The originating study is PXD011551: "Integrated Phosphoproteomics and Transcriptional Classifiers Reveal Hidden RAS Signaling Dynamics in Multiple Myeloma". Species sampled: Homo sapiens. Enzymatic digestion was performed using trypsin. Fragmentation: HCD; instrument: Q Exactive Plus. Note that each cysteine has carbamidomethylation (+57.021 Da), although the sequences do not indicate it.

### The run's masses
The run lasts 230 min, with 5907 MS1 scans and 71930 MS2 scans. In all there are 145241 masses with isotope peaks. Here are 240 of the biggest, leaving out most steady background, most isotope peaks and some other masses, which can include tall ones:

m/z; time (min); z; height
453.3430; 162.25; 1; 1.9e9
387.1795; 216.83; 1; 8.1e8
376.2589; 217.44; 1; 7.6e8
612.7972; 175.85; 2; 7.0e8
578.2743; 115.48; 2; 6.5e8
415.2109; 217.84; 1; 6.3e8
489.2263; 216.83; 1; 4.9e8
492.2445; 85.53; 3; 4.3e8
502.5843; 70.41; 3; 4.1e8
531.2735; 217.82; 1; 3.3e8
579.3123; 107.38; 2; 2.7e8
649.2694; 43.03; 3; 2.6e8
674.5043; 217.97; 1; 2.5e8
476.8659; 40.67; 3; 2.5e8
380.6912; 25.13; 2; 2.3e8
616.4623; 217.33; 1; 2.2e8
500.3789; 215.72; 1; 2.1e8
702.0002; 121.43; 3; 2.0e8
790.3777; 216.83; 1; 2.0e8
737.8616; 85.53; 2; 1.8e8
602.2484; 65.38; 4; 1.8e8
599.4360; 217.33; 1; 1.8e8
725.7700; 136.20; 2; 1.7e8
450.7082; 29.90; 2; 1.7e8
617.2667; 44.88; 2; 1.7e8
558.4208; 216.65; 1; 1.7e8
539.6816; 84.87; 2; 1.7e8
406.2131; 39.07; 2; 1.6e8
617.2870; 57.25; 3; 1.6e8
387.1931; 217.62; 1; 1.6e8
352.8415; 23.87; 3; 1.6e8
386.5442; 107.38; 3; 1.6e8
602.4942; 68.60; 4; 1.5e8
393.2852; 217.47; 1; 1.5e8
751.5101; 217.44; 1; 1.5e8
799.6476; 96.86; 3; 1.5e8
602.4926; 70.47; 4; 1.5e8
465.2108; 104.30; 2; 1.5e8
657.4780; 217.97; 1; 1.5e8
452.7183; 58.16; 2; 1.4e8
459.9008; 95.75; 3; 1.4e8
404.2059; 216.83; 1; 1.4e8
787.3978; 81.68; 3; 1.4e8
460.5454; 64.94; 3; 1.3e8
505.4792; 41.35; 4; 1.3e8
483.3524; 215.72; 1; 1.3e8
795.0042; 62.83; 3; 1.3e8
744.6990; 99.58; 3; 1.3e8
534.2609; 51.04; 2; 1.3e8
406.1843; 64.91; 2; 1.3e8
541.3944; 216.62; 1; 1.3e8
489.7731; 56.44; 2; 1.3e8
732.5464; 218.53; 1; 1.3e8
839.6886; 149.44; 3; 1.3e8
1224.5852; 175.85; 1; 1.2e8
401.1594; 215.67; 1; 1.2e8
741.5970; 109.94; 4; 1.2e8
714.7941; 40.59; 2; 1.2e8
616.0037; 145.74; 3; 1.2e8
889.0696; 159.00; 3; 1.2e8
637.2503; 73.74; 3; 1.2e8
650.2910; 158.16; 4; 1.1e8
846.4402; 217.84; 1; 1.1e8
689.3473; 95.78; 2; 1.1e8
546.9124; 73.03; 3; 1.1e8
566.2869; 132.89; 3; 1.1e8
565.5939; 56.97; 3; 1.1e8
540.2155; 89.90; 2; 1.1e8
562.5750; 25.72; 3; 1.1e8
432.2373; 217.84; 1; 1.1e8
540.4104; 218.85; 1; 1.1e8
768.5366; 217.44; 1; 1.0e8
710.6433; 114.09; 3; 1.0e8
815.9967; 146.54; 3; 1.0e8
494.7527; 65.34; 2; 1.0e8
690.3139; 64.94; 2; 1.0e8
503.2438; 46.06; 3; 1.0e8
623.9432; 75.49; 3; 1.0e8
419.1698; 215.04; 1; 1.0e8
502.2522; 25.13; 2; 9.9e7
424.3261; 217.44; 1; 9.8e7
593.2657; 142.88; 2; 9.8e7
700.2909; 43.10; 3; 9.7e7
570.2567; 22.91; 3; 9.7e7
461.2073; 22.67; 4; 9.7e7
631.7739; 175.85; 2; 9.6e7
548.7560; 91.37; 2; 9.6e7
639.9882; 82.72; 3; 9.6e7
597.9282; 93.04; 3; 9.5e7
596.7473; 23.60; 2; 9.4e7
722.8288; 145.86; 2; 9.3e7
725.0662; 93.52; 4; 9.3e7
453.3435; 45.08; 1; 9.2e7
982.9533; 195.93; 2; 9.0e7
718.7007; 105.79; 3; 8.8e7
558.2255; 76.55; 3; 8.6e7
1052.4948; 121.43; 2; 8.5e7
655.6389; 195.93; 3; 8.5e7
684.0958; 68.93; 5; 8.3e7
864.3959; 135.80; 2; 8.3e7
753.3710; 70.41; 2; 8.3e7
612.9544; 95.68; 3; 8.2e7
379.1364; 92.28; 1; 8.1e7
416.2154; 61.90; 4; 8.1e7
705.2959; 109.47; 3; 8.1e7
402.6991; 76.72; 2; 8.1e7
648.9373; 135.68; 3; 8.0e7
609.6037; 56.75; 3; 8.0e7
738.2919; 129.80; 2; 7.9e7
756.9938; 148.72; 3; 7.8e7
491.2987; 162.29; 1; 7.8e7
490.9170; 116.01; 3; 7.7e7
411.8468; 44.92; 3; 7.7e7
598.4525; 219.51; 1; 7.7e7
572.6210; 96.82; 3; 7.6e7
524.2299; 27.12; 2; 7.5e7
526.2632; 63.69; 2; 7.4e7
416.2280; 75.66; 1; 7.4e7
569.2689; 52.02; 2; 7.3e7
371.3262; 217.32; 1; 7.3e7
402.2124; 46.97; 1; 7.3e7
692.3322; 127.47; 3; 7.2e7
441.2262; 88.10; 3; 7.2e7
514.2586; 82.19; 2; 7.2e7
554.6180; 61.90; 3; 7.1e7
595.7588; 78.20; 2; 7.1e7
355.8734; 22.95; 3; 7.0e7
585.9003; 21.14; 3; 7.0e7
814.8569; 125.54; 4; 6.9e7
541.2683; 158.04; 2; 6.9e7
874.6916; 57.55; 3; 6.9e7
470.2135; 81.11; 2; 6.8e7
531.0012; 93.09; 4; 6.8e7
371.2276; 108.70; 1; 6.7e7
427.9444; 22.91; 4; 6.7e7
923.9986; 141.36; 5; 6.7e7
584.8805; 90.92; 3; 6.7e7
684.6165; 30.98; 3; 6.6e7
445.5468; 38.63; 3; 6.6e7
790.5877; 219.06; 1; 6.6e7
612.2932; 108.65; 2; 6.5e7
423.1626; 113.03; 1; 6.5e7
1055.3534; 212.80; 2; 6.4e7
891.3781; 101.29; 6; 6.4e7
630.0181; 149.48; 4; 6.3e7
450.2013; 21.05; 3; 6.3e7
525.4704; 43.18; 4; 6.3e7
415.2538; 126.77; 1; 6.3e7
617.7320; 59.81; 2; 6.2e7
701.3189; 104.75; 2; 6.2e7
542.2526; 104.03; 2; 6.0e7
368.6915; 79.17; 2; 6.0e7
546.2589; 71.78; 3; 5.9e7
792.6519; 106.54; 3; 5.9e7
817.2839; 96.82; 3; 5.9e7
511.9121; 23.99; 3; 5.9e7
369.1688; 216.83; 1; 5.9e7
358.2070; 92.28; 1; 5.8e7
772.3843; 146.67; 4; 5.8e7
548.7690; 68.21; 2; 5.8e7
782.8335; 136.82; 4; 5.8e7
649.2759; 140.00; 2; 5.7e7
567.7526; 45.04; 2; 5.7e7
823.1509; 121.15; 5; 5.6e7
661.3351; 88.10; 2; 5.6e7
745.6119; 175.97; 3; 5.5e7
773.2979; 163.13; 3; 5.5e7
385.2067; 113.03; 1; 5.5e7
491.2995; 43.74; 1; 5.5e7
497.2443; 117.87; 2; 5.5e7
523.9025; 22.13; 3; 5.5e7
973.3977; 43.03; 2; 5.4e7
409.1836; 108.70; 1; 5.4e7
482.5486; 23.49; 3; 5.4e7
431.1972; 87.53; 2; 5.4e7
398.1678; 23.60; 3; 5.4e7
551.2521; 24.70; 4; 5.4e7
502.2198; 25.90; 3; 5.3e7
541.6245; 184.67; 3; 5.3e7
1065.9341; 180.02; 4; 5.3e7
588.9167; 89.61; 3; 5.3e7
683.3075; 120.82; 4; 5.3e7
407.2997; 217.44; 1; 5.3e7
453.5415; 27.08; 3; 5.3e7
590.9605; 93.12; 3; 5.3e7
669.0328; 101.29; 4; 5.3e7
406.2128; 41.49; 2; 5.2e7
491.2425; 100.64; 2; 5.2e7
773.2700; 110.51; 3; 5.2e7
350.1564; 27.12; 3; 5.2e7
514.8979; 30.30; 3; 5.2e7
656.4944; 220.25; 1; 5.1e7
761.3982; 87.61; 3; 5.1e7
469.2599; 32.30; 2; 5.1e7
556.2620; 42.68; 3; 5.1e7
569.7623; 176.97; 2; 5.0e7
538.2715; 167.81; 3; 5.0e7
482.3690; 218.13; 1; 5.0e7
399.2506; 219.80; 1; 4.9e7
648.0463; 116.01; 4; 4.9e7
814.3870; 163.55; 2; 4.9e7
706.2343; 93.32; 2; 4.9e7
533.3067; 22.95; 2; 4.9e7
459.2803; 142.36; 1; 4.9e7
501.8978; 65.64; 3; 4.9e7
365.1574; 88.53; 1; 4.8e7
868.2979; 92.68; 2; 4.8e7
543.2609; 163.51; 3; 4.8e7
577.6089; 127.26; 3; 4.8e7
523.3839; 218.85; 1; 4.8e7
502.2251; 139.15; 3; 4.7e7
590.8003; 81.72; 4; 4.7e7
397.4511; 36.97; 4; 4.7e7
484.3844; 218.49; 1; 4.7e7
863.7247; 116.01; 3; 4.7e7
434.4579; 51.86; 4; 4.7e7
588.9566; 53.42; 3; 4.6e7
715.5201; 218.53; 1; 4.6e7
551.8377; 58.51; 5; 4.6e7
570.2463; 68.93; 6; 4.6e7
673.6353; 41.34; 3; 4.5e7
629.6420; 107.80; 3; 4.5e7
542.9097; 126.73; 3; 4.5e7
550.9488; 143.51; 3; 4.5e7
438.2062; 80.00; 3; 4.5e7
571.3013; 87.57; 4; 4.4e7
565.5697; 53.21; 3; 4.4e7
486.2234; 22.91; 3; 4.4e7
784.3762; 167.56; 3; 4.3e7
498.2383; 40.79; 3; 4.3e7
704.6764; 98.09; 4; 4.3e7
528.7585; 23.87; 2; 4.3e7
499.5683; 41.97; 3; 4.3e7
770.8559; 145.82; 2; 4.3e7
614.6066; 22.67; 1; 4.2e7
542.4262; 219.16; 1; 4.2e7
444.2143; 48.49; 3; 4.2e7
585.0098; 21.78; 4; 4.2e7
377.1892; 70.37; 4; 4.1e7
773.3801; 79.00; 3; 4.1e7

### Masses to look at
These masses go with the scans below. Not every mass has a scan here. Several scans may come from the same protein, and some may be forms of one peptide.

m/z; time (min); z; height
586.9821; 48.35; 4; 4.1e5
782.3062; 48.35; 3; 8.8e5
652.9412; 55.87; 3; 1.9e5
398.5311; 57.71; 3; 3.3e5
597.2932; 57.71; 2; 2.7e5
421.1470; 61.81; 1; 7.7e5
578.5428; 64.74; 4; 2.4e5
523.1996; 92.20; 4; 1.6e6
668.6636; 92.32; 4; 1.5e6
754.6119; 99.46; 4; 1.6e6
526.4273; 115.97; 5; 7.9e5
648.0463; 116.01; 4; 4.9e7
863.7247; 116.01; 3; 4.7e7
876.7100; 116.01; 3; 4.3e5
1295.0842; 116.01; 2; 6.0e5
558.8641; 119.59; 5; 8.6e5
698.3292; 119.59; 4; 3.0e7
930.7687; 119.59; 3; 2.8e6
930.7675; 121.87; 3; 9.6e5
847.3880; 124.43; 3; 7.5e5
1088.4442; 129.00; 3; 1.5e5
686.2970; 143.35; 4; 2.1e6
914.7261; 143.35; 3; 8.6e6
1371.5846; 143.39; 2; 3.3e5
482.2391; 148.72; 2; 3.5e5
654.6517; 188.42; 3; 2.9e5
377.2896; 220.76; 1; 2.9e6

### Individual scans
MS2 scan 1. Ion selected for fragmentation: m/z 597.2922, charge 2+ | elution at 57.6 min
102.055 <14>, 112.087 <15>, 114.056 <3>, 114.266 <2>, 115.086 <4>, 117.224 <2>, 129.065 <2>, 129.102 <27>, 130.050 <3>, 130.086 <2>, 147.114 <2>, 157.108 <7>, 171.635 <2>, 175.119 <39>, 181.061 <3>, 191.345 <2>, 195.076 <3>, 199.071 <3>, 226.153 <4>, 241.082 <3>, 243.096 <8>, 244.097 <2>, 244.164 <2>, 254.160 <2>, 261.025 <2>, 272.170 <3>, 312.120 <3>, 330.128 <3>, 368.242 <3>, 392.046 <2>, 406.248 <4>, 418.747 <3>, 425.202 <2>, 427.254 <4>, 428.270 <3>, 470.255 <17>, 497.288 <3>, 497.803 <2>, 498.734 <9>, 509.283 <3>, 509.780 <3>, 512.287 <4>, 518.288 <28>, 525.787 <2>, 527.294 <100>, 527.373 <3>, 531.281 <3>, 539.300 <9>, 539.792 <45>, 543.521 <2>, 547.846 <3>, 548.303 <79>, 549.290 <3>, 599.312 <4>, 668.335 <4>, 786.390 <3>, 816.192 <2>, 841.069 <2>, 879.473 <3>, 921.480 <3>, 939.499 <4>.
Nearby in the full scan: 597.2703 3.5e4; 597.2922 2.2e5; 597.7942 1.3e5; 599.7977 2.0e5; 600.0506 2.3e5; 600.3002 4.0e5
Hits:
1. [+42.0106]-AESLRS[+79.9663]PRR [99%]
From: RPA-interacting protein (RPAIN, Q86UA6)
Fragment annotation: 102.055 (imm. E), 112.087 (imm. R-NH3), 114.056 (b1), 157.108 (y1-H2O), 175.119 (y1), 243.096 (b2), 312.120 (b3-H2O), 330.128 (b3), 425.202 (b4-H2O), 427.254 (y7-H3PO4++), 428.270 (y3), 497.288 (y4-H3PO4), 548.303 (prec-H3PO4++), 599.312 (b5), 668.335 (b6-H3PO4), 921.480 (b8-H3PO4)

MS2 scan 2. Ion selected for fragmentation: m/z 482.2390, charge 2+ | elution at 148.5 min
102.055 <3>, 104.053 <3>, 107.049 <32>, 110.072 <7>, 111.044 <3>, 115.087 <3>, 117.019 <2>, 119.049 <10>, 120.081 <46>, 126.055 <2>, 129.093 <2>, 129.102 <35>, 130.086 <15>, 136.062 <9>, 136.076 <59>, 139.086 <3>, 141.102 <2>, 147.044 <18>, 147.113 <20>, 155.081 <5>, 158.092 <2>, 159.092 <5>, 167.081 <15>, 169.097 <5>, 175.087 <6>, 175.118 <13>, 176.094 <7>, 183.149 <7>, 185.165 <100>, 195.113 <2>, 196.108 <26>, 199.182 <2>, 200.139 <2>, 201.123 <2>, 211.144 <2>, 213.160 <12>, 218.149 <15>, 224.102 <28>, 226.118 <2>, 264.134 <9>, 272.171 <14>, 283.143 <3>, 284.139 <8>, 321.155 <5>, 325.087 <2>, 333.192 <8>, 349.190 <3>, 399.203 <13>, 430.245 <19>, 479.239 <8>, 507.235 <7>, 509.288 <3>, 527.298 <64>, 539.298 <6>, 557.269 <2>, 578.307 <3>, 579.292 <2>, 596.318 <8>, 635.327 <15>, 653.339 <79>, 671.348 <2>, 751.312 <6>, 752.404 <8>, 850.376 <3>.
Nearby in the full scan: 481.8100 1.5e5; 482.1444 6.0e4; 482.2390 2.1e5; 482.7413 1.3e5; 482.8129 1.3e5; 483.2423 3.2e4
Hits:
1. LVGS[+79.9663]PPWK [99%]
From: RPA-interacting protein (RPAIN, Q86UA6)
Fragment annotation: 129.102 (y1-H2O), 130.086 (y1-NH3), 147.113 (y1), 159.092 (imm. W), 185.165 (a2), 195.113 (internal-PP), 213.160 (b2), 284.139 (internal-PW), 333.192 (y2), 430.245 (y3), 509.288 (y4-H2O), 527.298 (y4), 596.318 (y5-H3PO4), 653.339 (y6-H3PO4), 751.312 (y6), 752.404 (y7-H3PO4)

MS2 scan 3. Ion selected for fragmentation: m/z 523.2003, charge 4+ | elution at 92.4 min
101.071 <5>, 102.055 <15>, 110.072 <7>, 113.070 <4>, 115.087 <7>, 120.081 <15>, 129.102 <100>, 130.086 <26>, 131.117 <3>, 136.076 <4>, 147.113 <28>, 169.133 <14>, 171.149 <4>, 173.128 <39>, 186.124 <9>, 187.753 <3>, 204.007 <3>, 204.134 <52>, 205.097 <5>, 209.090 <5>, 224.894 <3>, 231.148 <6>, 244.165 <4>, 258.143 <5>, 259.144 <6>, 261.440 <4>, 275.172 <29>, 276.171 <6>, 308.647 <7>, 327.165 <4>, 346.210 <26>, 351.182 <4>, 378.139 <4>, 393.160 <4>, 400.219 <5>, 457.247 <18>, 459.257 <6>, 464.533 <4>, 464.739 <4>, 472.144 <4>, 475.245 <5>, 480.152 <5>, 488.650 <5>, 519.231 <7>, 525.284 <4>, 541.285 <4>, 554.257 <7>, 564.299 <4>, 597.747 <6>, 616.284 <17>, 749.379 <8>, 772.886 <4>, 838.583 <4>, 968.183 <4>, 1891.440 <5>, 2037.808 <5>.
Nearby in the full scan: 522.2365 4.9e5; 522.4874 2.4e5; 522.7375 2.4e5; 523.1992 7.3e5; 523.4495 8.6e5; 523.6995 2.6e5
Hits: no peptide assigned

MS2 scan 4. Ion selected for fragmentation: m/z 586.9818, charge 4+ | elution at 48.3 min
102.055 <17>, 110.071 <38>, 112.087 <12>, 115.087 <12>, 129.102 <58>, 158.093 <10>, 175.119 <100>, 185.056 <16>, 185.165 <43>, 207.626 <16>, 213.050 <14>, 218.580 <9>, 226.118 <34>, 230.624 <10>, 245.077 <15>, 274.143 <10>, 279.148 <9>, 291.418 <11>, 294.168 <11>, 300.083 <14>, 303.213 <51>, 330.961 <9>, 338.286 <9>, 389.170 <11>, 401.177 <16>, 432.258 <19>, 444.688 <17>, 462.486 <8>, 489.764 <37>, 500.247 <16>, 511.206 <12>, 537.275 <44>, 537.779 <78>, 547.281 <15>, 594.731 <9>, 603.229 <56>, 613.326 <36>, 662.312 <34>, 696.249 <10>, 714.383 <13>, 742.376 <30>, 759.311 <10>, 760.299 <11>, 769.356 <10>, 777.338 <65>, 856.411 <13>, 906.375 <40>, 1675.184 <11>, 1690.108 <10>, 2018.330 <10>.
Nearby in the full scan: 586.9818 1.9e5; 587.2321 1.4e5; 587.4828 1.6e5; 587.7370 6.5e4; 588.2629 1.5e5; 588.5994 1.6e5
Hits:
1. LVREDENDAS[+79.9663]DDEDDDEKR [99%]
From: PAX3- and PAX7-binding protein 1 (PAXBP1, Q9Y5B6)
Fragment annotation: 102.055 (imm. E), 112.087 (imm. R-NH3), 158.093 (y1-NH3), 175.119 (y1), 185.165 (a2), 207.626 (y3-H2O++), 245.077 (internal-ED), 274.143 (y4++), 303.213 (y2), 389.170 (y6++), 401.177 (internal-RED), 432.258 (y3), 444.688 (y7-H2O++), 500.247 (internal-VRED), 511.206 (y8++), 547.281 (y4), 603.229 (y10-H3PO4++), 613.326 (b5), 662.312 (y5), 742.376 (b6), 760.299 (y6-NH3), 777.338 (y6), 856.411 (b7), 906.375 (y7)

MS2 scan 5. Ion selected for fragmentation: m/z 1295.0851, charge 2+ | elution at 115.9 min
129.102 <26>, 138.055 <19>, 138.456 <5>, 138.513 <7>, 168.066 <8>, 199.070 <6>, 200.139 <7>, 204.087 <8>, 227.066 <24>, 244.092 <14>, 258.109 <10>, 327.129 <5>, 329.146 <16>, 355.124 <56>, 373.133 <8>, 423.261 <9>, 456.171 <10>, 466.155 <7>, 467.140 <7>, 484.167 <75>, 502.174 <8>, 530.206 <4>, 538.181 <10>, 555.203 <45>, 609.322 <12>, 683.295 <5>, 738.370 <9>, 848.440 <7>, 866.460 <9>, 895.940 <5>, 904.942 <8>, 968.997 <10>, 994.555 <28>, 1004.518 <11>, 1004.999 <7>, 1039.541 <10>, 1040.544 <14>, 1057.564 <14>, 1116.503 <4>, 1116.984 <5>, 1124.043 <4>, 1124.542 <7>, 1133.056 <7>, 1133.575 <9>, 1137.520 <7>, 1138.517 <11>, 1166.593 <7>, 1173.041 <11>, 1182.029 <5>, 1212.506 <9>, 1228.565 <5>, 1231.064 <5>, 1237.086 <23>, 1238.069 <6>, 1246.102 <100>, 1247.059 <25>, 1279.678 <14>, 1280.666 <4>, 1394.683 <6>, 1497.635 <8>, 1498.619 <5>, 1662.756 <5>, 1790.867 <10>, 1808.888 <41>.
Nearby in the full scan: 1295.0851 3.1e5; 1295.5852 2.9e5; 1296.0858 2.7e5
Hits:
1. [+42.0106]-S[+79.9663]DQEAKPSTEDLGDKKEGEYIK [99%]
From: Small ubiquitin-related modifier 1 (SUMO1, P63165)
Fragment annotation: 129.102 (y1-H2O), 200.139 (internal-AK), 227.066 (b2-H3PO4), 244.092 (internal-DQ), 258.109 (internal-QE), 329.146 (internal-QEA), 355.124 (b3-H3PO4), 373.133 (internal-DQE), 423.261 (y3), 484.167 (b4-H3PO4), 530.206 (internal-PSTED), 555.203 (b5-H3PO4), 609.322 (y5), 683.295 (b6-H3PO4), 738.370 (y6), 848.440 (y7-H2O), 866.460 (y7), 895.940 (y16-H2O++), 904.942 (y16++), 968.997 (y17++), 994.555 (y8), 1004.518 (y18++), 1116.503 (b20-H3PO4++), 1124.043 (y20-H2O++), 1124.542 (y20-NH3++), 1133.056 (y20++), 1166.593 (y10), 1173.041 (b21-H3PO4++), 1212.506 (b11-H3PO4), 1246.102 (prec-H3PO4++), 1279.678 (y11), 1497.635 (b14-H3PO4), 1790.867 (y16-H2O), 1808.888 (y16)

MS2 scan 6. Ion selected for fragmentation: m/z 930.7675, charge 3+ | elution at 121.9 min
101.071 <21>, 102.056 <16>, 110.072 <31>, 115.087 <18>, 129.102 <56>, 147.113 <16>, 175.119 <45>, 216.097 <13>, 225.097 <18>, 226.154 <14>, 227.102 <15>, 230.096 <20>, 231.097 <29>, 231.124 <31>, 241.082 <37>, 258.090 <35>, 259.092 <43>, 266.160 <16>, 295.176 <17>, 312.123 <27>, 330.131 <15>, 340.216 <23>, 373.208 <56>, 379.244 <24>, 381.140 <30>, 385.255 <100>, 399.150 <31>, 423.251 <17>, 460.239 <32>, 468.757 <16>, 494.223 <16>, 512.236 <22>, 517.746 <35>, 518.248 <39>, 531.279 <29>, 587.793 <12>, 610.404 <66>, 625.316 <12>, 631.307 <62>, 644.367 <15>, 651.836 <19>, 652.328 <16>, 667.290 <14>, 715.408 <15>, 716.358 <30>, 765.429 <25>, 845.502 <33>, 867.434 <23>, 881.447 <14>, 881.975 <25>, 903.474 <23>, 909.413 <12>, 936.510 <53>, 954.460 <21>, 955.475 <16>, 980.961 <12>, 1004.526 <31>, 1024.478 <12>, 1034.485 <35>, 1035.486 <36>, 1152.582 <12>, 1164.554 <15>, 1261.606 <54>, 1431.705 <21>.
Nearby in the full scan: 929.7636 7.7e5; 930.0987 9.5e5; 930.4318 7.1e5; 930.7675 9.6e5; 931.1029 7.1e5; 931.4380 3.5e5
Hits:
1. KHIKEEPLS[+79.9663]EEEPCTSTAIASPEK [99%]
From: Nucleolar protein 58 (NOP58, Q9Y2X3)
Fragment annotation: 102.056 (imm. E), 110.072 (imm. H), 129.102 (y1-H2O), 147.113 (y1), 266.160 (b2), 373.208 (y3), 379.244 (b3), 460.239 (y4), 531.279 (y5), 631.307 (y12++), 644.367 (y6), 651.836 (b11-H3PO4++), 715.408 (y7), 716.358 (b12-H3PO4++), 765.429 (b6), 903.474 (y9), 1004.526 (y10), 1164.554 (y11), 1261.606 (y12), 1431.705 (b12-H3PO4)

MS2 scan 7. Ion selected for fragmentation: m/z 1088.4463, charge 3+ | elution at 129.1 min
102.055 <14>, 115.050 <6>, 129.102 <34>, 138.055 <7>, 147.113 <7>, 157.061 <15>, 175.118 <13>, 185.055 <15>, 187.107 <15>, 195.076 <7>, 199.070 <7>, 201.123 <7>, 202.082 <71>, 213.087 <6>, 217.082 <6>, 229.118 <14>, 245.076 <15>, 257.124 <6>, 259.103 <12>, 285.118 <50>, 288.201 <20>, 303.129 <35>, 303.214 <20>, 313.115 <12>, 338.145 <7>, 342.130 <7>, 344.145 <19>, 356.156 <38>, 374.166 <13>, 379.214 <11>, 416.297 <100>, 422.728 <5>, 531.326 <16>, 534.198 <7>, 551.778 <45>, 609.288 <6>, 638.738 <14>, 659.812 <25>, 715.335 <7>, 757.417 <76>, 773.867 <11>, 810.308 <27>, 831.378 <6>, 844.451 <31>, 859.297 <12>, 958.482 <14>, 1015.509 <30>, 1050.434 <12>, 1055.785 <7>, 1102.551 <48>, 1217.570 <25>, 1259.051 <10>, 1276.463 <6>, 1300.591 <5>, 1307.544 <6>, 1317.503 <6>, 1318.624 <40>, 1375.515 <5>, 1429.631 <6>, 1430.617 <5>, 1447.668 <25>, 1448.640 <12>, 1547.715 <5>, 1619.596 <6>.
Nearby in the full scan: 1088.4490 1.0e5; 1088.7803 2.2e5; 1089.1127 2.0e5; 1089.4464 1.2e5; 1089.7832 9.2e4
Hits:
1. SNTACDGDKES[+79.9663]EVEDVETDSGNSPEDLRK [99%]
From: Mesoderm induction early response protein 3 (MIER3, Q7Z3K6)
Fragment annotation: 102.055 (imm. E), 129.102 (y1-H2O), 147.113 (y1), 185.055 (b2-NH3), 199.070 (internal-TD-H2O), 201.123 (internal-EV-CO), 202.082 (b2), 217.082 (internal-TD), 229.118 (internal-EV), 245.076 (internal-ED), 259.103 (internal-SGN), 285.118 (b3-H2O), 303.129 (b3), 303.214 (y2), 342.130 (internal-PED), 344.145 (internal-VED), 356.156 (b4-H2O), 374.166 (b4), 379.214 (y6++), 416.297 (y3), 422.728 (y7++), 531.326 (y4), 534.198 (b5), 551.778 (y10++), 609.288 (y11++), 638.738 (b12-H3PO4++), 659.812 (y12++), 715.335 (y13-H2O++), 757.417 (y6), 773.867 (y14++), 810.308 (b15-H3PO4++), 831.378 (y15++), 844.451 (y7), 859.297 (b15++), 958.482 (y8), 1015.509 (y9), 1055.785 (prec-H3PO4+++), 1102.551 (y10), 1217.570 (y11), 1259.051 (y23-H3PO4++), 1276.463 (b12-H3PO4), 1318.624 (y12), 1375.515 (b26-H3PO4++), 1429.631 (y13-H2O), 1430.617 (y13-NH3), 1447.668 (y13), 1619.596 (b15-H3PO4)

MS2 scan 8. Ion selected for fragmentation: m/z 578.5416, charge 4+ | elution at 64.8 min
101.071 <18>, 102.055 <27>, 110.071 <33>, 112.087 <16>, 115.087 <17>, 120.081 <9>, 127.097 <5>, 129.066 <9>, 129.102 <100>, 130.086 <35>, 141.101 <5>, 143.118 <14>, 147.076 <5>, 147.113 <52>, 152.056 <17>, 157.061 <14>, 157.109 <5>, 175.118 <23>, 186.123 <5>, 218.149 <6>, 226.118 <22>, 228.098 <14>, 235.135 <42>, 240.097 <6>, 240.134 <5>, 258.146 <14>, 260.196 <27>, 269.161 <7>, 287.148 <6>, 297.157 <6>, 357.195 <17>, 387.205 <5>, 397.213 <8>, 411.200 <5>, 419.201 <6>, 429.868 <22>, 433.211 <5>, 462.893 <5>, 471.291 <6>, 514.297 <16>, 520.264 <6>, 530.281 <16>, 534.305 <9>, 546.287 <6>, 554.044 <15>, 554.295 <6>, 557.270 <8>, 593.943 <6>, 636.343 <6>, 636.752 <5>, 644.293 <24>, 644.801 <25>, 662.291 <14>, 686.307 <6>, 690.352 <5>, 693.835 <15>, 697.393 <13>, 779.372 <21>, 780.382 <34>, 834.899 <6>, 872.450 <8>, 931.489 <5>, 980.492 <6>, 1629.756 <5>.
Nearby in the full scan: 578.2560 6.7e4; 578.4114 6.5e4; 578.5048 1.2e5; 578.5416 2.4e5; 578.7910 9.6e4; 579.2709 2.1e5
Hits:
1. RRSS[+79.9663]PSARPPDVPGQQPQAAK with an M+1 precursor [75%]
2. RRS[+79.9663]SPSARPPDVPGQQPQAAK with an M+1 precursor [10%]
The fragments leave the site open.
From: E3 ubiquitin-protein ligase ZFP91 (ZFP91, Q96JP5)
Fragment annotation, assuming the first: 101.071 (imm. Q), 112.087 (imm. R-NH3), 129.102 (y1-H2O), 130.086 (y1-NH3), 147.113 (y1), 157.109 (b2++), 218.149 (y2), 235.135 (b4-H3PO4++), 297.157 (internal-PQA), 411.200 (internal-PGQQ), 429.868 (b11+++), 462.893 (b12+++), 514.297 (y5), 644.293 (b11++), 693.835 (b12++), 834.899 (b15++), 872.450 (y17++)

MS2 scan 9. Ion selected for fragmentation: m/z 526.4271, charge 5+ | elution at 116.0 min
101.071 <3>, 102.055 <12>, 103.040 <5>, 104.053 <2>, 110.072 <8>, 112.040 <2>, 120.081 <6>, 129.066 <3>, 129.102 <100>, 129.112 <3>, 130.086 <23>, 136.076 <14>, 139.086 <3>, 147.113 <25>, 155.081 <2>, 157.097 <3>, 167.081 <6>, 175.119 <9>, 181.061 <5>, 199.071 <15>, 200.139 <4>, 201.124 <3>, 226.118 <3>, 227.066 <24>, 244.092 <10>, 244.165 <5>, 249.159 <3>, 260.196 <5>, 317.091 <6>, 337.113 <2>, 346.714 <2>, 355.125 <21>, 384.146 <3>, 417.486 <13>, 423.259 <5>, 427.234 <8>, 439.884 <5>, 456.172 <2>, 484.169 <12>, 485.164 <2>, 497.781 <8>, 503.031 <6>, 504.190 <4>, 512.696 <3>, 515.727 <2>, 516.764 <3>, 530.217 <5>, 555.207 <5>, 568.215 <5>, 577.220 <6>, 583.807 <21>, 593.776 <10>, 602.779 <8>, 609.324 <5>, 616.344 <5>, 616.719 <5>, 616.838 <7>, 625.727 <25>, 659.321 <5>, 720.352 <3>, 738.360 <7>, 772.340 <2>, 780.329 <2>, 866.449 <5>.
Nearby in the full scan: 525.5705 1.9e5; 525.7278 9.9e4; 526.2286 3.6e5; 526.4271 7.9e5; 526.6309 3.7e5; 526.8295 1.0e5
Hits:
1. SDQEAKPS[+79.9663]T[+79.9663]EDLGDKKEGEYIK with an M+1 precursor [30%]
2. S[+79.9663]DQEAKPS[+79.9663]TEDLGDKKEGEYIK with an M+1 precursor [30%]
3. S[+79.9663]DQEAKPST[+79.9663]EDLGDKKEGEYIK with an M+1 precursor [15%]
4. S[+79.9663]DQ[+0.9840]EAKPS[+79.9663]TEDLGDKKEGEYIK [10%]
From: Small ubiquitin-related modifier 1 (SUMO1, P63165)
Fragment annotation, assuming the first: 101.071 (imm. Q), 102.055 (imm. E), 129.102 (y1-H2O), 130.086 (y1-NH3), 136.076 (imm. Y), 147.113 (y1), 260.196 (y2), 423.259 (y3), 427.234 (y11+++), 497.781 (y8++), 568.215 (b10-H3PO4++), 583.807 (y10++), 609.324 (y5), 625.727 (b11-H3PO4++), 720.352 (y6-H2O), 738.360 (y6)

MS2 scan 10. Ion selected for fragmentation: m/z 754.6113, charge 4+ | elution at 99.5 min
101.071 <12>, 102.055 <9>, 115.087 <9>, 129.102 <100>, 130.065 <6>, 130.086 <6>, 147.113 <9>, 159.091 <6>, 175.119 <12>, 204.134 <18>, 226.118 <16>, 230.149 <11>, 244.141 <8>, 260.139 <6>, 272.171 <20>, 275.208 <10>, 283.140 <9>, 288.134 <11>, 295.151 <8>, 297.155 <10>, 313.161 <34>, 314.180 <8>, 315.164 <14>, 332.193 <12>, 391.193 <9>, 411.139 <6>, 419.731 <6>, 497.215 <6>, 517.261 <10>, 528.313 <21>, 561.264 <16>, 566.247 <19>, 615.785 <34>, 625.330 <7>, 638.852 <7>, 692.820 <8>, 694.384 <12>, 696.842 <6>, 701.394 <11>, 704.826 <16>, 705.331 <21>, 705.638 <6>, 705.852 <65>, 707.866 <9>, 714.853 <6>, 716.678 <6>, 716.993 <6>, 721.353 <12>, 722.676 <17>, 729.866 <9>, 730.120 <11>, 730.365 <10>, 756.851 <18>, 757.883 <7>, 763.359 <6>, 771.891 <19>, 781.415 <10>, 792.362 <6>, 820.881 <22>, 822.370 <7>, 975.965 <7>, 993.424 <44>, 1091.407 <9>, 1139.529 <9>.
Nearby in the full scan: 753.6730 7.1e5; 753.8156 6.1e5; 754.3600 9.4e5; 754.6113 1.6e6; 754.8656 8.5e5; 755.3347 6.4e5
Hits:
1. RSS[+79.9663]PSARPPDVPGQQPQAAKSPS[+79.9663]PVQGK with an M+1 precursor [90%]
From: E3 ubiquitin-protein ligase ZFP91 (ZFP91, Q96JP5)
Fragment annotation: 101.071 (imm. Q), 129.102 (y1-H2O), 130.086 (y1-NH3), 147.113 (y1), 204.134 (y2), 244.141 (b2), 283.140 (internal-PGQ), 297.155 (internal-PQA), 313.161 (b3-H3PO4), 314.180 (y3-H2O), 315.164 (y3-NH3), 332.193 (y3), 411.139 (b3), 517.261 (b10-H3PO4++), 528.313 (y5), 566.247 (b10++), 615.785 (b11++), 638.852 (y13-H3PO4++), 692.820 (b13++), 694.384 (y7-H3PO4), 707.866 (b14-H3PO4++), 729.866 (prec-H3PO4++++), 730.120 (prec-H3PO4++++ 13C), 730.365 (prec-H3PO4++++ 13C2), 756.851 (b14++), 771.891 (b15-H3PO4++), 781.415 (y8-H3PO4), 792.362 (y7), 820.881 (b15++)

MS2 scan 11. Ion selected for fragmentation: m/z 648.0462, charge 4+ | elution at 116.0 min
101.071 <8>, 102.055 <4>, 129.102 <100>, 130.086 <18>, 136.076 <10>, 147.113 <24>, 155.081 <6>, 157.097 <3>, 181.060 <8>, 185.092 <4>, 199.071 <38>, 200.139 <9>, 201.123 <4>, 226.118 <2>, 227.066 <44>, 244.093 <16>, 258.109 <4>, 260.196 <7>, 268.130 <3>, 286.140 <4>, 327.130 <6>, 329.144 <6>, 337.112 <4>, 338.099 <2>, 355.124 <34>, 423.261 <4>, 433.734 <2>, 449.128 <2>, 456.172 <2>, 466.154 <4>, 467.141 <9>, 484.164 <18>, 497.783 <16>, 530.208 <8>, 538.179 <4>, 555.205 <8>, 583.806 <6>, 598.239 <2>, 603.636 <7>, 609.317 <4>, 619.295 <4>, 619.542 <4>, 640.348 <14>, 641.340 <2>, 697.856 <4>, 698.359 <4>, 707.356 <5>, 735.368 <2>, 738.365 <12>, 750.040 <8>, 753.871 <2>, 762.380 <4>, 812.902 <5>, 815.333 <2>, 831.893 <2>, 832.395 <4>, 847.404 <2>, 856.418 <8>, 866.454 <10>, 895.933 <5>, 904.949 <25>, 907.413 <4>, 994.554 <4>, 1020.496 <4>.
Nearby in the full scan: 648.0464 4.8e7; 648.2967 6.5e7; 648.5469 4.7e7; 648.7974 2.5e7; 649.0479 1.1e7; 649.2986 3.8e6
The same neutral mass as scan 5, at another charge and at about the same time. The peaks in common include scan 5's y3, y5, y6, y7, y8 and y16++.
Hits:
1. [+42.0106]-S[+79.9663]DQEAKPSTEDLGDKKEGEYIK [99%]
From: Small ubiquitin-related modifier 1 (SUMO1, P63165)
Fragment annotation: 101.071 (imm. Q), 102.055 (imm. E), 129.102 (y1-H2O), 130.086 (y1-NH3), 136.076 (imm. Y), 147.113 (y1), 157.097 (internal-PS-CO), 185.092 (internal-PS), 200.139 (internal-AK), 227.066 (b2-H3PO4), 244.093 (internal-DQ), 258.109 (internal-QE), 260.196 (y2), 268.130 (internal-PST-H2O), 286.140 (internal-PST), 329.144 (internal-QEA), 355.124 (b3-H3PO4), 423.261 (y3), 433.734 (y7++), 484.164 (b4-H3PO4), 497.783 (y8++), 530.208 (internal-PSTED), 555.205 (b5-H3PO4), 583.806 (y10++), 603.636 (y16+++), 609.317 (y5), 640.348 (y11++), 697.856 (y12++), 698.359 (y12++ 13C), 738.365 (y6), 753.871 (y13-NH3++), 762.380 (y13++), 812.902 (y14++), 847.404 (y15-H2O++), 856.418 (y15++), 866.454 (y7), 895.933 (y16-H2O++), 904.949 (y16++), 994.554 (y8)

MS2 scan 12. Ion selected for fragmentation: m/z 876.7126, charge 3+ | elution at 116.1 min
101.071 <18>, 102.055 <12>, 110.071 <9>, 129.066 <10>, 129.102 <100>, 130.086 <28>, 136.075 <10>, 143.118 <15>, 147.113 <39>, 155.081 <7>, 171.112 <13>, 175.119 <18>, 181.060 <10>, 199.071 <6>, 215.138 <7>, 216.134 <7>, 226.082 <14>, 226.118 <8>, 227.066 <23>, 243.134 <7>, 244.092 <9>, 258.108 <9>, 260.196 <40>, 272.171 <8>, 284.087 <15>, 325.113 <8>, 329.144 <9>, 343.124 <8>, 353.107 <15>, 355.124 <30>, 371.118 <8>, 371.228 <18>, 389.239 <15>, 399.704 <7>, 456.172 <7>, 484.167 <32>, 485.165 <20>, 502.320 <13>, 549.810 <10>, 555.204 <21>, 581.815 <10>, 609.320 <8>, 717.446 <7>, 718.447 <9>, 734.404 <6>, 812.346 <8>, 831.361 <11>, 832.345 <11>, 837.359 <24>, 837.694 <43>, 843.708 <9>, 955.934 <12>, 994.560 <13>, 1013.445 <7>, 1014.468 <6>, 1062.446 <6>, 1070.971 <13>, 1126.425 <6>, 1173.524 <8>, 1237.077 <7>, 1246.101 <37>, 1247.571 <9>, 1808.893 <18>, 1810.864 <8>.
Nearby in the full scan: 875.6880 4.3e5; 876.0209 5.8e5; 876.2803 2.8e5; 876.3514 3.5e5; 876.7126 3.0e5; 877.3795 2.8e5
Hits:
1. S[+79.9663]DQEAKPS[+79.9663]TEDLGDKKEGEYIK with an M+1 precursor [35%]
2. S[+79.9663]DQEAKPST[+79.9663]EDLGDKKEGEYIK with an M+1 precursor [15%]
3. SDQEAKPS[+79.9663]T[+79.9663]EDLGDKKEGEYIK with an M+1 precursor [10%]
4. something else [40%]
The fragments leave the site open.
From: Small ubiquitin-related modifier 1 (SUMO1, P63165), if the peptide is right
Fragment annotation, assuming the first: 101.071 (imm. Q), 102.055 (imm. E), 129.102 (y1-H2O), 130.086 (y1-NH3), 136.075 (imm. Y), 147.113 (y1), 260.196 (y2), 609.320 (y5), 832.345 (b15-H3PO4++), 843.708 (prec-H3PO4+++), 994.560 (y8)

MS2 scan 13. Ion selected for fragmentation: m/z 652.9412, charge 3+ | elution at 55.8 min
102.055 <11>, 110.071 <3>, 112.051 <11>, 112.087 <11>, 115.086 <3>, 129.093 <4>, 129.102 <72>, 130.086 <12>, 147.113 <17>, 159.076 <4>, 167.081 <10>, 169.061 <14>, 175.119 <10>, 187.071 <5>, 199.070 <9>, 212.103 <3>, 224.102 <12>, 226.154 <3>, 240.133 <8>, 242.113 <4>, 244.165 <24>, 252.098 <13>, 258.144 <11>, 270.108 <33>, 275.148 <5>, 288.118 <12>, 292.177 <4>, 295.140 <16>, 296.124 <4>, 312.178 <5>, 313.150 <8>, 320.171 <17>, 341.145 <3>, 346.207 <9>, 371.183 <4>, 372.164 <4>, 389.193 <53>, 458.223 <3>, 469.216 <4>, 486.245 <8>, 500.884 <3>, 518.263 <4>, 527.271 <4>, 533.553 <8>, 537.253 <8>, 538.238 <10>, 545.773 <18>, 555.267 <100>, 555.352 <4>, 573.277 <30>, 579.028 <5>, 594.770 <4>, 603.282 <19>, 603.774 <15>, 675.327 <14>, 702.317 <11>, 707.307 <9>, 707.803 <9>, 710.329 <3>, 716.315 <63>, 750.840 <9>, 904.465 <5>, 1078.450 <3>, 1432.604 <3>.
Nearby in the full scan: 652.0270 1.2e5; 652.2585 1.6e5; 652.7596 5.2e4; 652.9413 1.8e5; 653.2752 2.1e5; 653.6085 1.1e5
Hits:
1. EGTAPS[+79.9663]EN[+0.9840]GETKAEEAQK [90%]
From: High mobility group nucleosome-binding domain-containing protein 3 (HMGN3, Q15651)
Fragment annotation: 102.055 (a1), 129.102 (y1-H2O), 130.086 (y1-NH3), 147.113 (y1), 159.076 (a2), 169.061 (b2-H2O), 187.071 (b2), 258.144 (y2-NH3), 270.108 (b3-H2O), 288.118 (b3), 341.145 (b4-H2O), 346.207 (y3), 458.223 (y4-NH3), 537.253 (y10-NH3++), 545.773 (y10++), 594.770 (y11-NH3++), 603.282 (y11++), 675.327 (y6), 702.317 (y13-H3PO4++), 750.840 (y14-H3PO4++), 904.465 (y8)

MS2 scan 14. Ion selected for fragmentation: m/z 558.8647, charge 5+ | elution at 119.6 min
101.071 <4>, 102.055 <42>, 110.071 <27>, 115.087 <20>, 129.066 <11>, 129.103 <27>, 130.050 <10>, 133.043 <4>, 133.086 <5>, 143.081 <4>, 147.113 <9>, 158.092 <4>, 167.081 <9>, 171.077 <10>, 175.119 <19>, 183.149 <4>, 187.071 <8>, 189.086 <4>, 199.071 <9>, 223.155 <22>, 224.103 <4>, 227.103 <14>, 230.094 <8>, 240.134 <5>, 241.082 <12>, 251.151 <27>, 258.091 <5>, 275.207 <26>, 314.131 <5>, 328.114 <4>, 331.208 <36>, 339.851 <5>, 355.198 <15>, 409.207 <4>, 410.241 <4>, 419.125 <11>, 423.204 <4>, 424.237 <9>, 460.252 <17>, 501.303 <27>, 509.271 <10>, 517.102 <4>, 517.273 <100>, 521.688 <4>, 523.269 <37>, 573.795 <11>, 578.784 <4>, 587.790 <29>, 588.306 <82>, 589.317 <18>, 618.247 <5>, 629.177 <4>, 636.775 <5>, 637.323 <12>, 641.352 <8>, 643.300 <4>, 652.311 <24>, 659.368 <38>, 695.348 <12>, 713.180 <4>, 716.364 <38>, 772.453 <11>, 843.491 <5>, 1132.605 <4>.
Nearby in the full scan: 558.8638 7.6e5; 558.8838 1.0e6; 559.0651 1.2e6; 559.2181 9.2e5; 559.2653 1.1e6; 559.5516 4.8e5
Hits:
1. HIKEEPLS[+79.9663]EEEPCTSTAIASPEKK [99%]
From: Nucleolar protein 58 (NOP58, Q9Y2X3)
Fragment annotation: 102.055 (imm. E), 110.071 (imm. H), 129.103 (y1-H2O), 133.043 (imm. C(cam)), 147.113 (y1), 223.155 (a2), 251.151 (b2), 275.207 (y2), 314.131 (internal-SPE), 355.198 (internal-PEK), 424.237 (b7++), 501.303 (y4), 523.269 (b9-H3PO4++), 587.790 (b10-H3PO4++), 636.775 (b10++), 637.323 (b5), 641.352 (y6-H2O), 652.311 (b11-H3PO4++), 659.368 (y6), 695.348 (y13++), 716.364 (b6-H2O), 772.453 (y7), 843.491 (y8), 1132.605 (y11)

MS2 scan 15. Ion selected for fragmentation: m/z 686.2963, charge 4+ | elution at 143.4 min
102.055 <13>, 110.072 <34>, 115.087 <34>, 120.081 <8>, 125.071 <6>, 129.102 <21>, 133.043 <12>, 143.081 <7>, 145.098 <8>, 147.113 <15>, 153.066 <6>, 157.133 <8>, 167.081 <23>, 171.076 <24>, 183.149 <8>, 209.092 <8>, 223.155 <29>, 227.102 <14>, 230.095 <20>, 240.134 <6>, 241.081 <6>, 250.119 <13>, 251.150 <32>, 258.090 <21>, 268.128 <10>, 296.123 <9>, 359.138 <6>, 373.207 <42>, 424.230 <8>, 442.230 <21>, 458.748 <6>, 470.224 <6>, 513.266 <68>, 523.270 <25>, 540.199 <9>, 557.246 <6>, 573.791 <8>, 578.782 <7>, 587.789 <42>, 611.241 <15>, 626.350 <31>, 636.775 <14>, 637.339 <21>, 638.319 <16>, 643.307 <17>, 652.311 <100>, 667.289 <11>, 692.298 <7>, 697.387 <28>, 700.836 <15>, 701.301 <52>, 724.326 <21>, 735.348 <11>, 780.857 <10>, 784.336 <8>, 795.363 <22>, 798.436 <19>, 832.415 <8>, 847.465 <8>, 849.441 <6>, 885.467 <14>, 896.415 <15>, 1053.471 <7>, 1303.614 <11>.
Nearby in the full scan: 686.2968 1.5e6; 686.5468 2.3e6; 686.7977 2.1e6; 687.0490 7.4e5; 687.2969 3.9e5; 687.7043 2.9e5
Compared with scan 14, the neutral mass is about 48.13 Da lighter. Recurring here: that scan's b2, b7++, b10++ and y1. Shifted by that mass: that scan's y6 to 611.241 (y5 here), y7 to 724.326 (y6 here), y8 to 795.363 (y7 here).
Hits:
1. HIKEEPLS[+79.9663]EEEPCTSTAIAS[+79.9663]PEK [99%]
From: Nucleolar protein 58 (NOP58, Q9Y2X3)
Fragment annotation: 102.055 (imm. E), 110.072 (imm. H), 129.102 (y1-H2O), 133.043 (imm. C(cam)), 147.113 (y1), 209.092 (internal-EP-H2O), 223.155 (a2), 227.102 (internal-EP), 230.095 (internal-PC-CO), 251.150 (b2), 258.090 (internal-PC), 359.138 (internal-PCT), 373.207 (y3), 424.230 (b7++), 442.230 (y4-H3PO4), 458.748 (b8-H3PO4++), 513.266 (y5-H3PO4), 523.270 (b9-H3PO4++), 540.199 (y4), 587.789 (b10-H3PO4++), 611.241 (y5), 626.350 (y6-H3PO4), 636.775 (b10++), 652.311 (b11-H3PO4++), 692.298 (b11-H2O++), 697.387 (y7-H3PO4), 700.836 (b12-H3PO4++), 701.301 (b11++), 724.326 (y6), 780.857 (b13-H3PO4++), 795.363 (y7), 798.436 (y8-H3PO4), 847.465 (b7), 885.467 (y9-H3PO4), 896.415 (y8), 1303.614 (b11-H3PO4)

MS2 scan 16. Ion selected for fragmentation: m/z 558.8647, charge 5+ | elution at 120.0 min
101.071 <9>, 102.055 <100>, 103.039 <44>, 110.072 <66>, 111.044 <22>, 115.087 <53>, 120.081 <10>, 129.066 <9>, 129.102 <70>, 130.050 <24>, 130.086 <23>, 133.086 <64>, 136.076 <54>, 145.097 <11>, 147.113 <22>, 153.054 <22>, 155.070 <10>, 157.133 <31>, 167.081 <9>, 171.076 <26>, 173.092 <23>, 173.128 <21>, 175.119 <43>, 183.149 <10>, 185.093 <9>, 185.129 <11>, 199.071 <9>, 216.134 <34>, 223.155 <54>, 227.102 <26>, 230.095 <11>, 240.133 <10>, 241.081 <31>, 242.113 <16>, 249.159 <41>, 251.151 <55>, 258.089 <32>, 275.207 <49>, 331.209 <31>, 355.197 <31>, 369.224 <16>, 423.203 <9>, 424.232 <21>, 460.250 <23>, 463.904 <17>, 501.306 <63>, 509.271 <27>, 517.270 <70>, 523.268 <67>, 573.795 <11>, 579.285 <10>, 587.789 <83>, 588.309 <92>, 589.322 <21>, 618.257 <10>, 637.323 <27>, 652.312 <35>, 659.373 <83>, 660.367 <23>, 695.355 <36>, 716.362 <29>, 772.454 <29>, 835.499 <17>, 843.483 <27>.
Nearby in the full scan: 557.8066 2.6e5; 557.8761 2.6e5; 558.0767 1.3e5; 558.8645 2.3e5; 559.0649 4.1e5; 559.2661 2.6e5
The same precursor as scan 14 and at about the same time. The peaks in common include scan 14's b7++, y1, y2, y4, y6, y7, y8 and y13++.
Hits:
1. HIKEEPLS[+79.9663]EEEPCTSTAIASPEKK [99%]
From: Nucleolar protein 58 (NOP58, Q9Y2X3)
Fragment annotation: 102.055 (imm. E), 110.072 (imm. H), 129.102 (y1-H2O), 130.086 (y1-NH3), 147.113 (y1), 223.155 (a2), 251.151 (b2), 275.207 (y2), 355.197 (internal-PEK), 424.232 (b7++), 463.904 (y13+++), 501.306 (y4), 523.268 (b9-H3PO4++), 587.789 (b10-H3PO4++), 618.257 (internal-PCTSTA), 637.323 (b5), 652.312 (b11-H3PO4++), 659.373 (y6), 695.355 (y13++), 716.362 (b6-H2O), 772.454 (y7), 843.483 (y8)

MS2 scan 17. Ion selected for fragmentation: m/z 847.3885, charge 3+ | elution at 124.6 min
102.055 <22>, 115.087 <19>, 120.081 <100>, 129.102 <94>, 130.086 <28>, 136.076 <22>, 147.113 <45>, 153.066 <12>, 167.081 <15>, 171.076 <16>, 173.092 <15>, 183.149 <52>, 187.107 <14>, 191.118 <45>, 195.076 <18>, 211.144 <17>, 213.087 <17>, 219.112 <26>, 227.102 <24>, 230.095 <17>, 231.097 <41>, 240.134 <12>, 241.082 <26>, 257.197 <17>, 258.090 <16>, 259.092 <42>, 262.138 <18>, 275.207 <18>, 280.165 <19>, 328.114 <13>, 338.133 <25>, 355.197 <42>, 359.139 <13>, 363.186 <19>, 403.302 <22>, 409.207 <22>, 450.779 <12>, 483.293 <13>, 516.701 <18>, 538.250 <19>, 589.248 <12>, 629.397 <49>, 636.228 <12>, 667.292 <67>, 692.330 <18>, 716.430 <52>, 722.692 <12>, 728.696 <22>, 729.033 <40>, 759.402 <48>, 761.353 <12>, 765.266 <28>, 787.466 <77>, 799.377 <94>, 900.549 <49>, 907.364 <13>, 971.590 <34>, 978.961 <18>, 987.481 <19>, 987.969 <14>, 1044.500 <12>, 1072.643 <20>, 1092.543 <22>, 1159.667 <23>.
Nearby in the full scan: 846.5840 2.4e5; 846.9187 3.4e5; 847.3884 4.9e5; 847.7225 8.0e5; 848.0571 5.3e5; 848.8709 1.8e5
Hits:
1. EEPLS[+79.9663]EEEPCTSTAIASPEKKK [98%]
From: Nucleolar protein 58 (NOP58, Q9Y2X3)
Fragment annotation: 102.055 (a1), 129.102 (y1-H2O), 130.086 (y1-NH3), 147.113 (y1), 173.092 (internal-TA), 183.149 (internal-PL-CO), 211.144 (internal-PL), 227.102 (internal-EP), 230.095 (internal-PC-CO), 231.097 (a2), 241.082 (b2-H2O), 257.197 (y2-H2O), 258.090 (internal-PC), 259.092 (b2), 275.207 (y2), 338.133 (b3-H2O), 355.197 (internal-PEK), 359.139 (internal-PCT), 403.302 (y3), 450.779 (y8++), 483.293 (internal-PEKK), 538.250 (b5-H3PO4), 629.397 (y5), 636.228 (b5), 667.292 (b6-H3PO4), 716.430 (y6), 759.402 (y14++), 761.353 (y20+++), 765.266 (b6), 787.466 (y7), 900.549 (y8), 971.590 (y9), 987.481 (y18-H3PO4++), 1072.643 (y10), 1092.543 (y20-H3PO4++), 1159.667 (y11)

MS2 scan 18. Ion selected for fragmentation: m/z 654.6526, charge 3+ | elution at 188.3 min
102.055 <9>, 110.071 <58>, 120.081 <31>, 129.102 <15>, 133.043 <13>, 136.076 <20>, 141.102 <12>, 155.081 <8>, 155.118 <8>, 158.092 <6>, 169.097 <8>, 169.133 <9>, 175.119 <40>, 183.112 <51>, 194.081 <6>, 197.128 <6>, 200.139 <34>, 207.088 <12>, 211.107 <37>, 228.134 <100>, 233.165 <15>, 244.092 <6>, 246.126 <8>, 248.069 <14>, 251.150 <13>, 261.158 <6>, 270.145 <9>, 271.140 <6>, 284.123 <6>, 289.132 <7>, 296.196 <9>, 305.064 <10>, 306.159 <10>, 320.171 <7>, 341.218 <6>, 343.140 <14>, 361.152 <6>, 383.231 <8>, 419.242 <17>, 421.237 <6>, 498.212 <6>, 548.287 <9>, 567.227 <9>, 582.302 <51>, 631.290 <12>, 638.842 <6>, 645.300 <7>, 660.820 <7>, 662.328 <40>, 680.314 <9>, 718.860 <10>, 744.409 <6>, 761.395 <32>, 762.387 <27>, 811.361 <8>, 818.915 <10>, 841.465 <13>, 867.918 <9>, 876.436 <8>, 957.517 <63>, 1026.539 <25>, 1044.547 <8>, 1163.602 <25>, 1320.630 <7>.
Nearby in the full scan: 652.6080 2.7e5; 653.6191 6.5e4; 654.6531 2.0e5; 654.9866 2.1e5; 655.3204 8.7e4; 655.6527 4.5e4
Hits:
1. LNLSCIHS[+79.9663]PVVNELMR [99%]
From: Nucleolar protein 58 (NOP58, Q9Y2X3)
Fragment annotation: 102.055 (imm. E), 110.071 (imm. H), 133.043 (imm. C(cam)), 158.092 (y1-NH3), 169.133 (internal-PV-CO), 175.119 (y1), 197.128 (internal-PV), 200.139 (a2), 211.107 (b2-NH3), 228.134 (b2), 244.092 (internal-NE), 248.069 (internal-SC), 251.150 (internal-IH), 289.132 (y2-NH3), 296.196 (internal-PVV), 305.064 (internal-HS[+79.9663]), 306.159 (y2), 341.218 (b3), 343.140 (internal-LSC-H2O), 361.152 (internal-LSC), 419.242 (y3), 498.212 (internal-SCIH), 548.287 (y4), 582.302 (y10-H3PO4++), 631.290 (y10++), 638.842 (y11-H3PO4++), 645.300 (y5-NH3), 662.328 (y5), 718.860 (y12-H3PO4++), 761.395 (y6), 811.361 (y13++), 818.915 (y14-H3PO4++), 957.517 (y8), 1026.539 (y9-H3PO4), 1163.602 (y10-H3PO4)

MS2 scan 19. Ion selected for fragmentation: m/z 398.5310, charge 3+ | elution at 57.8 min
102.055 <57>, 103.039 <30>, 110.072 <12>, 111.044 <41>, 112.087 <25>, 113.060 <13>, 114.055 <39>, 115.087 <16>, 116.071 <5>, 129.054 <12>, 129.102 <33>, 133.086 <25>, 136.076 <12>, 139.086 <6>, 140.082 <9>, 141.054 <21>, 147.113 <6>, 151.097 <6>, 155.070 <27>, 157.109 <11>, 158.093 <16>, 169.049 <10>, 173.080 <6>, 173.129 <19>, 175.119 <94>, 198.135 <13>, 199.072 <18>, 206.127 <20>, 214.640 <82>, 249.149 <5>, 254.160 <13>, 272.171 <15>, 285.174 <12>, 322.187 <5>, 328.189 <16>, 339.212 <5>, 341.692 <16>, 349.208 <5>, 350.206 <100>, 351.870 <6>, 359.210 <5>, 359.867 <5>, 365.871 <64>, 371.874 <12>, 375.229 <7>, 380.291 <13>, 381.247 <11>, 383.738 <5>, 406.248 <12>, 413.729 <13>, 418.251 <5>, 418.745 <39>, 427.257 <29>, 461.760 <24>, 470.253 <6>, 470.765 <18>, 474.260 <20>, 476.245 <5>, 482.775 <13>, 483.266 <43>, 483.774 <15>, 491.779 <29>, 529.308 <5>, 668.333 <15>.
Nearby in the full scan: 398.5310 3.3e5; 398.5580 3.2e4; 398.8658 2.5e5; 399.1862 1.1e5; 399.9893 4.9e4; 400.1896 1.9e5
Hits:
1. [+42.0106]-AESLRS[+79.9663]PRR [85%]
2. something else [15%]
From: RPA-interacting protein (RPAIN, Q86UA6)
Fragment annotation: 102.055 (imm. E), 112.087 (imm. R-NH3), 114.055 (b1), 157.109 (y1-H2O), 158.093 (y1-NH3), 175.119 (y1), 206.127 (y3-NH3++), 214.640 (y3++), 249.149 (y4-H3PO4++), 365.871 (prec-H3PO4+++), 383.738 (y6-H3PO4++), 427.257 (y7-H3PO4++), 476.245 (y7++), 491.779 (y8-H3PO4++), 668.333 (b6-H3PO4)

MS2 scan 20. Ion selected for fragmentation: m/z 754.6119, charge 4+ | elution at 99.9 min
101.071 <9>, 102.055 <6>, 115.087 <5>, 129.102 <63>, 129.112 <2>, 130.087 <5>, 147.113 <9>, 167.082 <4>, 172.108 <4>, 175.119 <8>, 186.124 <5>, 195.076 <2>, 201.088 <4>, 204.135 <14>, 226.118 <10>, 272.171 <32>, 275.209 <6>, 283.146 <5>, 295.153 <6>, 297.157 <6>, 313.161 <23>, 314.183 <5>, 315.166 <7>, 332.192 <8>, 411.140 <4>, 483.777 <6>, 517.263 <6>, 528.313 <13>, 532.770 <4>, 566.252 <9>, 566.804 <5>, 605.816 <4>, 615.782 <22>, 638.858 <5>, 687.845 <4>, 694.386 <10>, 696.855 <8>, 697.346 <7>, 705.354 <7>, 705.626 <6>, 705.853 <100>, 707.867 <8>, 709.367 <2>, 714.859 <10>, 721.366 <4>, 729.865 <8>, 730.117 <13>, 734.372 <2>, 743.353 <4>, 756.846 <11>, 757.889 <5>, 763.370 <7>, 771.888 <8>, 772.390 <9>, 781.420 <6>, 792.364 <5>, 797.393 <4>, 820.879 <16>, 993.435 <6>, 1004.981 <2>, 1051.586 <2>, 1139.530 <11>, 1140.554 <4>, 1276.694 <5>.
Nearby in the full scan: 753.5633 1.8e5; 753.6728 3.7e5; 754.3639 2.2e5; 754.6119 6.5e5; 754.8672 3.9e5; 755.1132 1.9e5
Hits:
1. RSS[+79.9663]PSARPPDVPGQQPQAAKSPS[+79.9663]PVQGK with an M+1 precursor [65%]
2. RS[+79.9663]SPSARPPDVPGQQPQAAKSPS[+79.9663]PVQGK with an M+1 precursor [20%]
3. something else [15%]
The fragments leave the site open.
From: E3 ubiquitin-protein ligase ZFP91 (ZFP91, Q96JP5)
Fragment annotation, assuming the first: 101.071 (imm. Q), 129.102 (y1-H2O), 129.112 (a1), 130.087 (y1-NH3), 147.113 (y1), 186.124 (y2-H2O), 204.135 (y2), 297.157 (internal-PQA), 313.161 (b3-H3PO4), 314.183 (y3-H2O), 315.166 (y3-NH3), 332.192 (y3), 411.140 (b3), 517.263 (b10-H3PO4++), 528.313 (y5), 566.252 (b10++), 566.804 (b11-H3PO4++), 615.782 (b11++), 638.858 (y13-H3PO4++), 687.845 (y13++), 694.386 (y7-H3PO4), 707.867 (b14-H3PO4++), 729.865 (prec-H3PO4++++), 730.117 (prec-H3PO4++++ 13C), 743.353 (y14-NH3++), 756.846 (b14++), 771.888 (b15-H3PO4++), 772.390 (b15-H3PO4++ 13C), 781.420 (y8-H3PO4), 792.364 (y7), 820.879 (b15++), 1051.586 (y11-H3PO4), 1276.694 (y13-H3PO4)

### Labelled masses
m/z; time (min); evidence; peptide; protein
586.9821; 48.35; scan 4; LVREDENDAS[+79.9663]DDEDDDEKR; PAXBP1
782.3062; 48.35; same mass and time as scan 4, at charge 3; LVREDENDAS[+79.9663]DDEDDDEKR; PAXBP1
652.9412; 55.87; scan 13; EGTAPS[+79.9663]EN[+0.9840]GETKAEEAQK; HMGN3
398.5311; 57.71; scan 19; [+42.0106]-AESLRS[+79.9663]PRR; RPAIN
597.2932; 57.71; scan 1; [+42.0106]-AESLRS[+79.9663]PRR; RPAIN
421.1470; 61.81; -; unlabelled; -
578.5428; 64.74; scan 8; RRSS[+79.9663]PSARPPDVPGQQPQAAK with an M+1 precursor (site uncertain); ZFP91
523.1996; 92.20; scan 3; unlabelled; -
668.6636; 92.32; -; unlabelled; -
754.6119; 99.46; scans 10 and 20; RSS[+79.9663]PSARPPDVPGQQPQAAKSPS[+79.9663]PVQGK with an M+1 precursor; ZFP91
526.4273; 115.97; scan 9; SDQEAKPS[+79.9663]T[+79.9663]EDLGDKKEGEYIK with an M+1 precursor (modification uncertain); SUMO1
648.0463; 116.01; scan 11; [+42.0106]-S[+79.9663]DQEAKPSTEDLGDKKEGEYIK; SUMO1
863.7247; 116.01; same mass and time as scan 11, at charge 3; [+42.0106]-S[+79.9663]DQEAKPSTEDLGDKKEGEYIK; SUMO1
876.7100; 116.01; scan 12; S[+79.9663]DQEAKPS[+79.9663]TEDLGDKKEGEYIK with an M+1 precursor (only a guess); SUMO1, if the peptide is right
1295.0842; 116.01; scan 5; [+42.0106]-S[+79.9663]DQEAKPSTEDLGDKKEGEYIK; SUMO1
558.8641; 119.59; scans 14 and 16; HIKEEPLS[+79.9663]EEEPCTSTAIASPEKK; NOP58
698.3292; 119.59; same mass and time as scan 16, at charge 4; HIKEEPLS[+79.9663]EEEPCTSTAIASPEKK; NOP58
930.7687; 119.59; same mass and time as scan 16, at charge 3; HIKEEPLS[+79.9663]EEEPCTSTAIASPEKK; NOP58
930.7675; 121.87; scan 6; KHIKEEPLS[+79.9663]EEEPCTSTAIASPEK; NOP58
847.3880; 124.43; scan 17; EEPLS[+79.9663]EEEPCTSTAIASPEKKK; NOP58
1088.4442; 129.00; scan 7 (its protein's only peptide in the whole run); SNTACDGDKES[+79.9663]EVEDVETDSGNSPEDLRK; MIER3 (rests on one peptide)
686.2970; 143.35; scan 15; HIKEEPLS[+79.9663]EEEPCTSTAIAS[+79.9663]PEK; NOP58
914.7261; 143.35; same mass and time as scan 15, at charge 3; HIKEEPLS[+79.9663]EEEPCTSTAIAS[+79.9663]PEK; NOP58
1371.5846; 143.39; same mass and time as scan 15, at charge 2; HIKEEPLS[+79.9663]EEEPCTSTAIAS[+79.9663]PEK; NOP58
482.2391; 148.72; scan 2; LVGS[+79.9663]PPWK; RPAIN
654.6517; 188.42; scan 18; LNLSCIHS[+79.9663]PVVNELMR; NOP58
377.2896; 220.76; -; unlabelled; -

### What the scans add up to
- Scans 1, 2 and 19: 2 peptides of RPA-interacting protein (RPAIN, Q86UA6). These scans cover residues 2-10 and 15-22 of its 219 residues.
- Scans 6, 14, 15, 16, 17 and 18: 5 peptides of Nucleolar protein 58 (NOP58, Q9Y2X3). These scans cover residues 102-117 and 494-519 of its 529 residues.
- Scans 8, 10 and 20: 2 peptides of E3 ubiquitin-protein ligase ZFP91 (ZFP91, Q96JP5). These scans cover residues 80-108 of its 570 residues.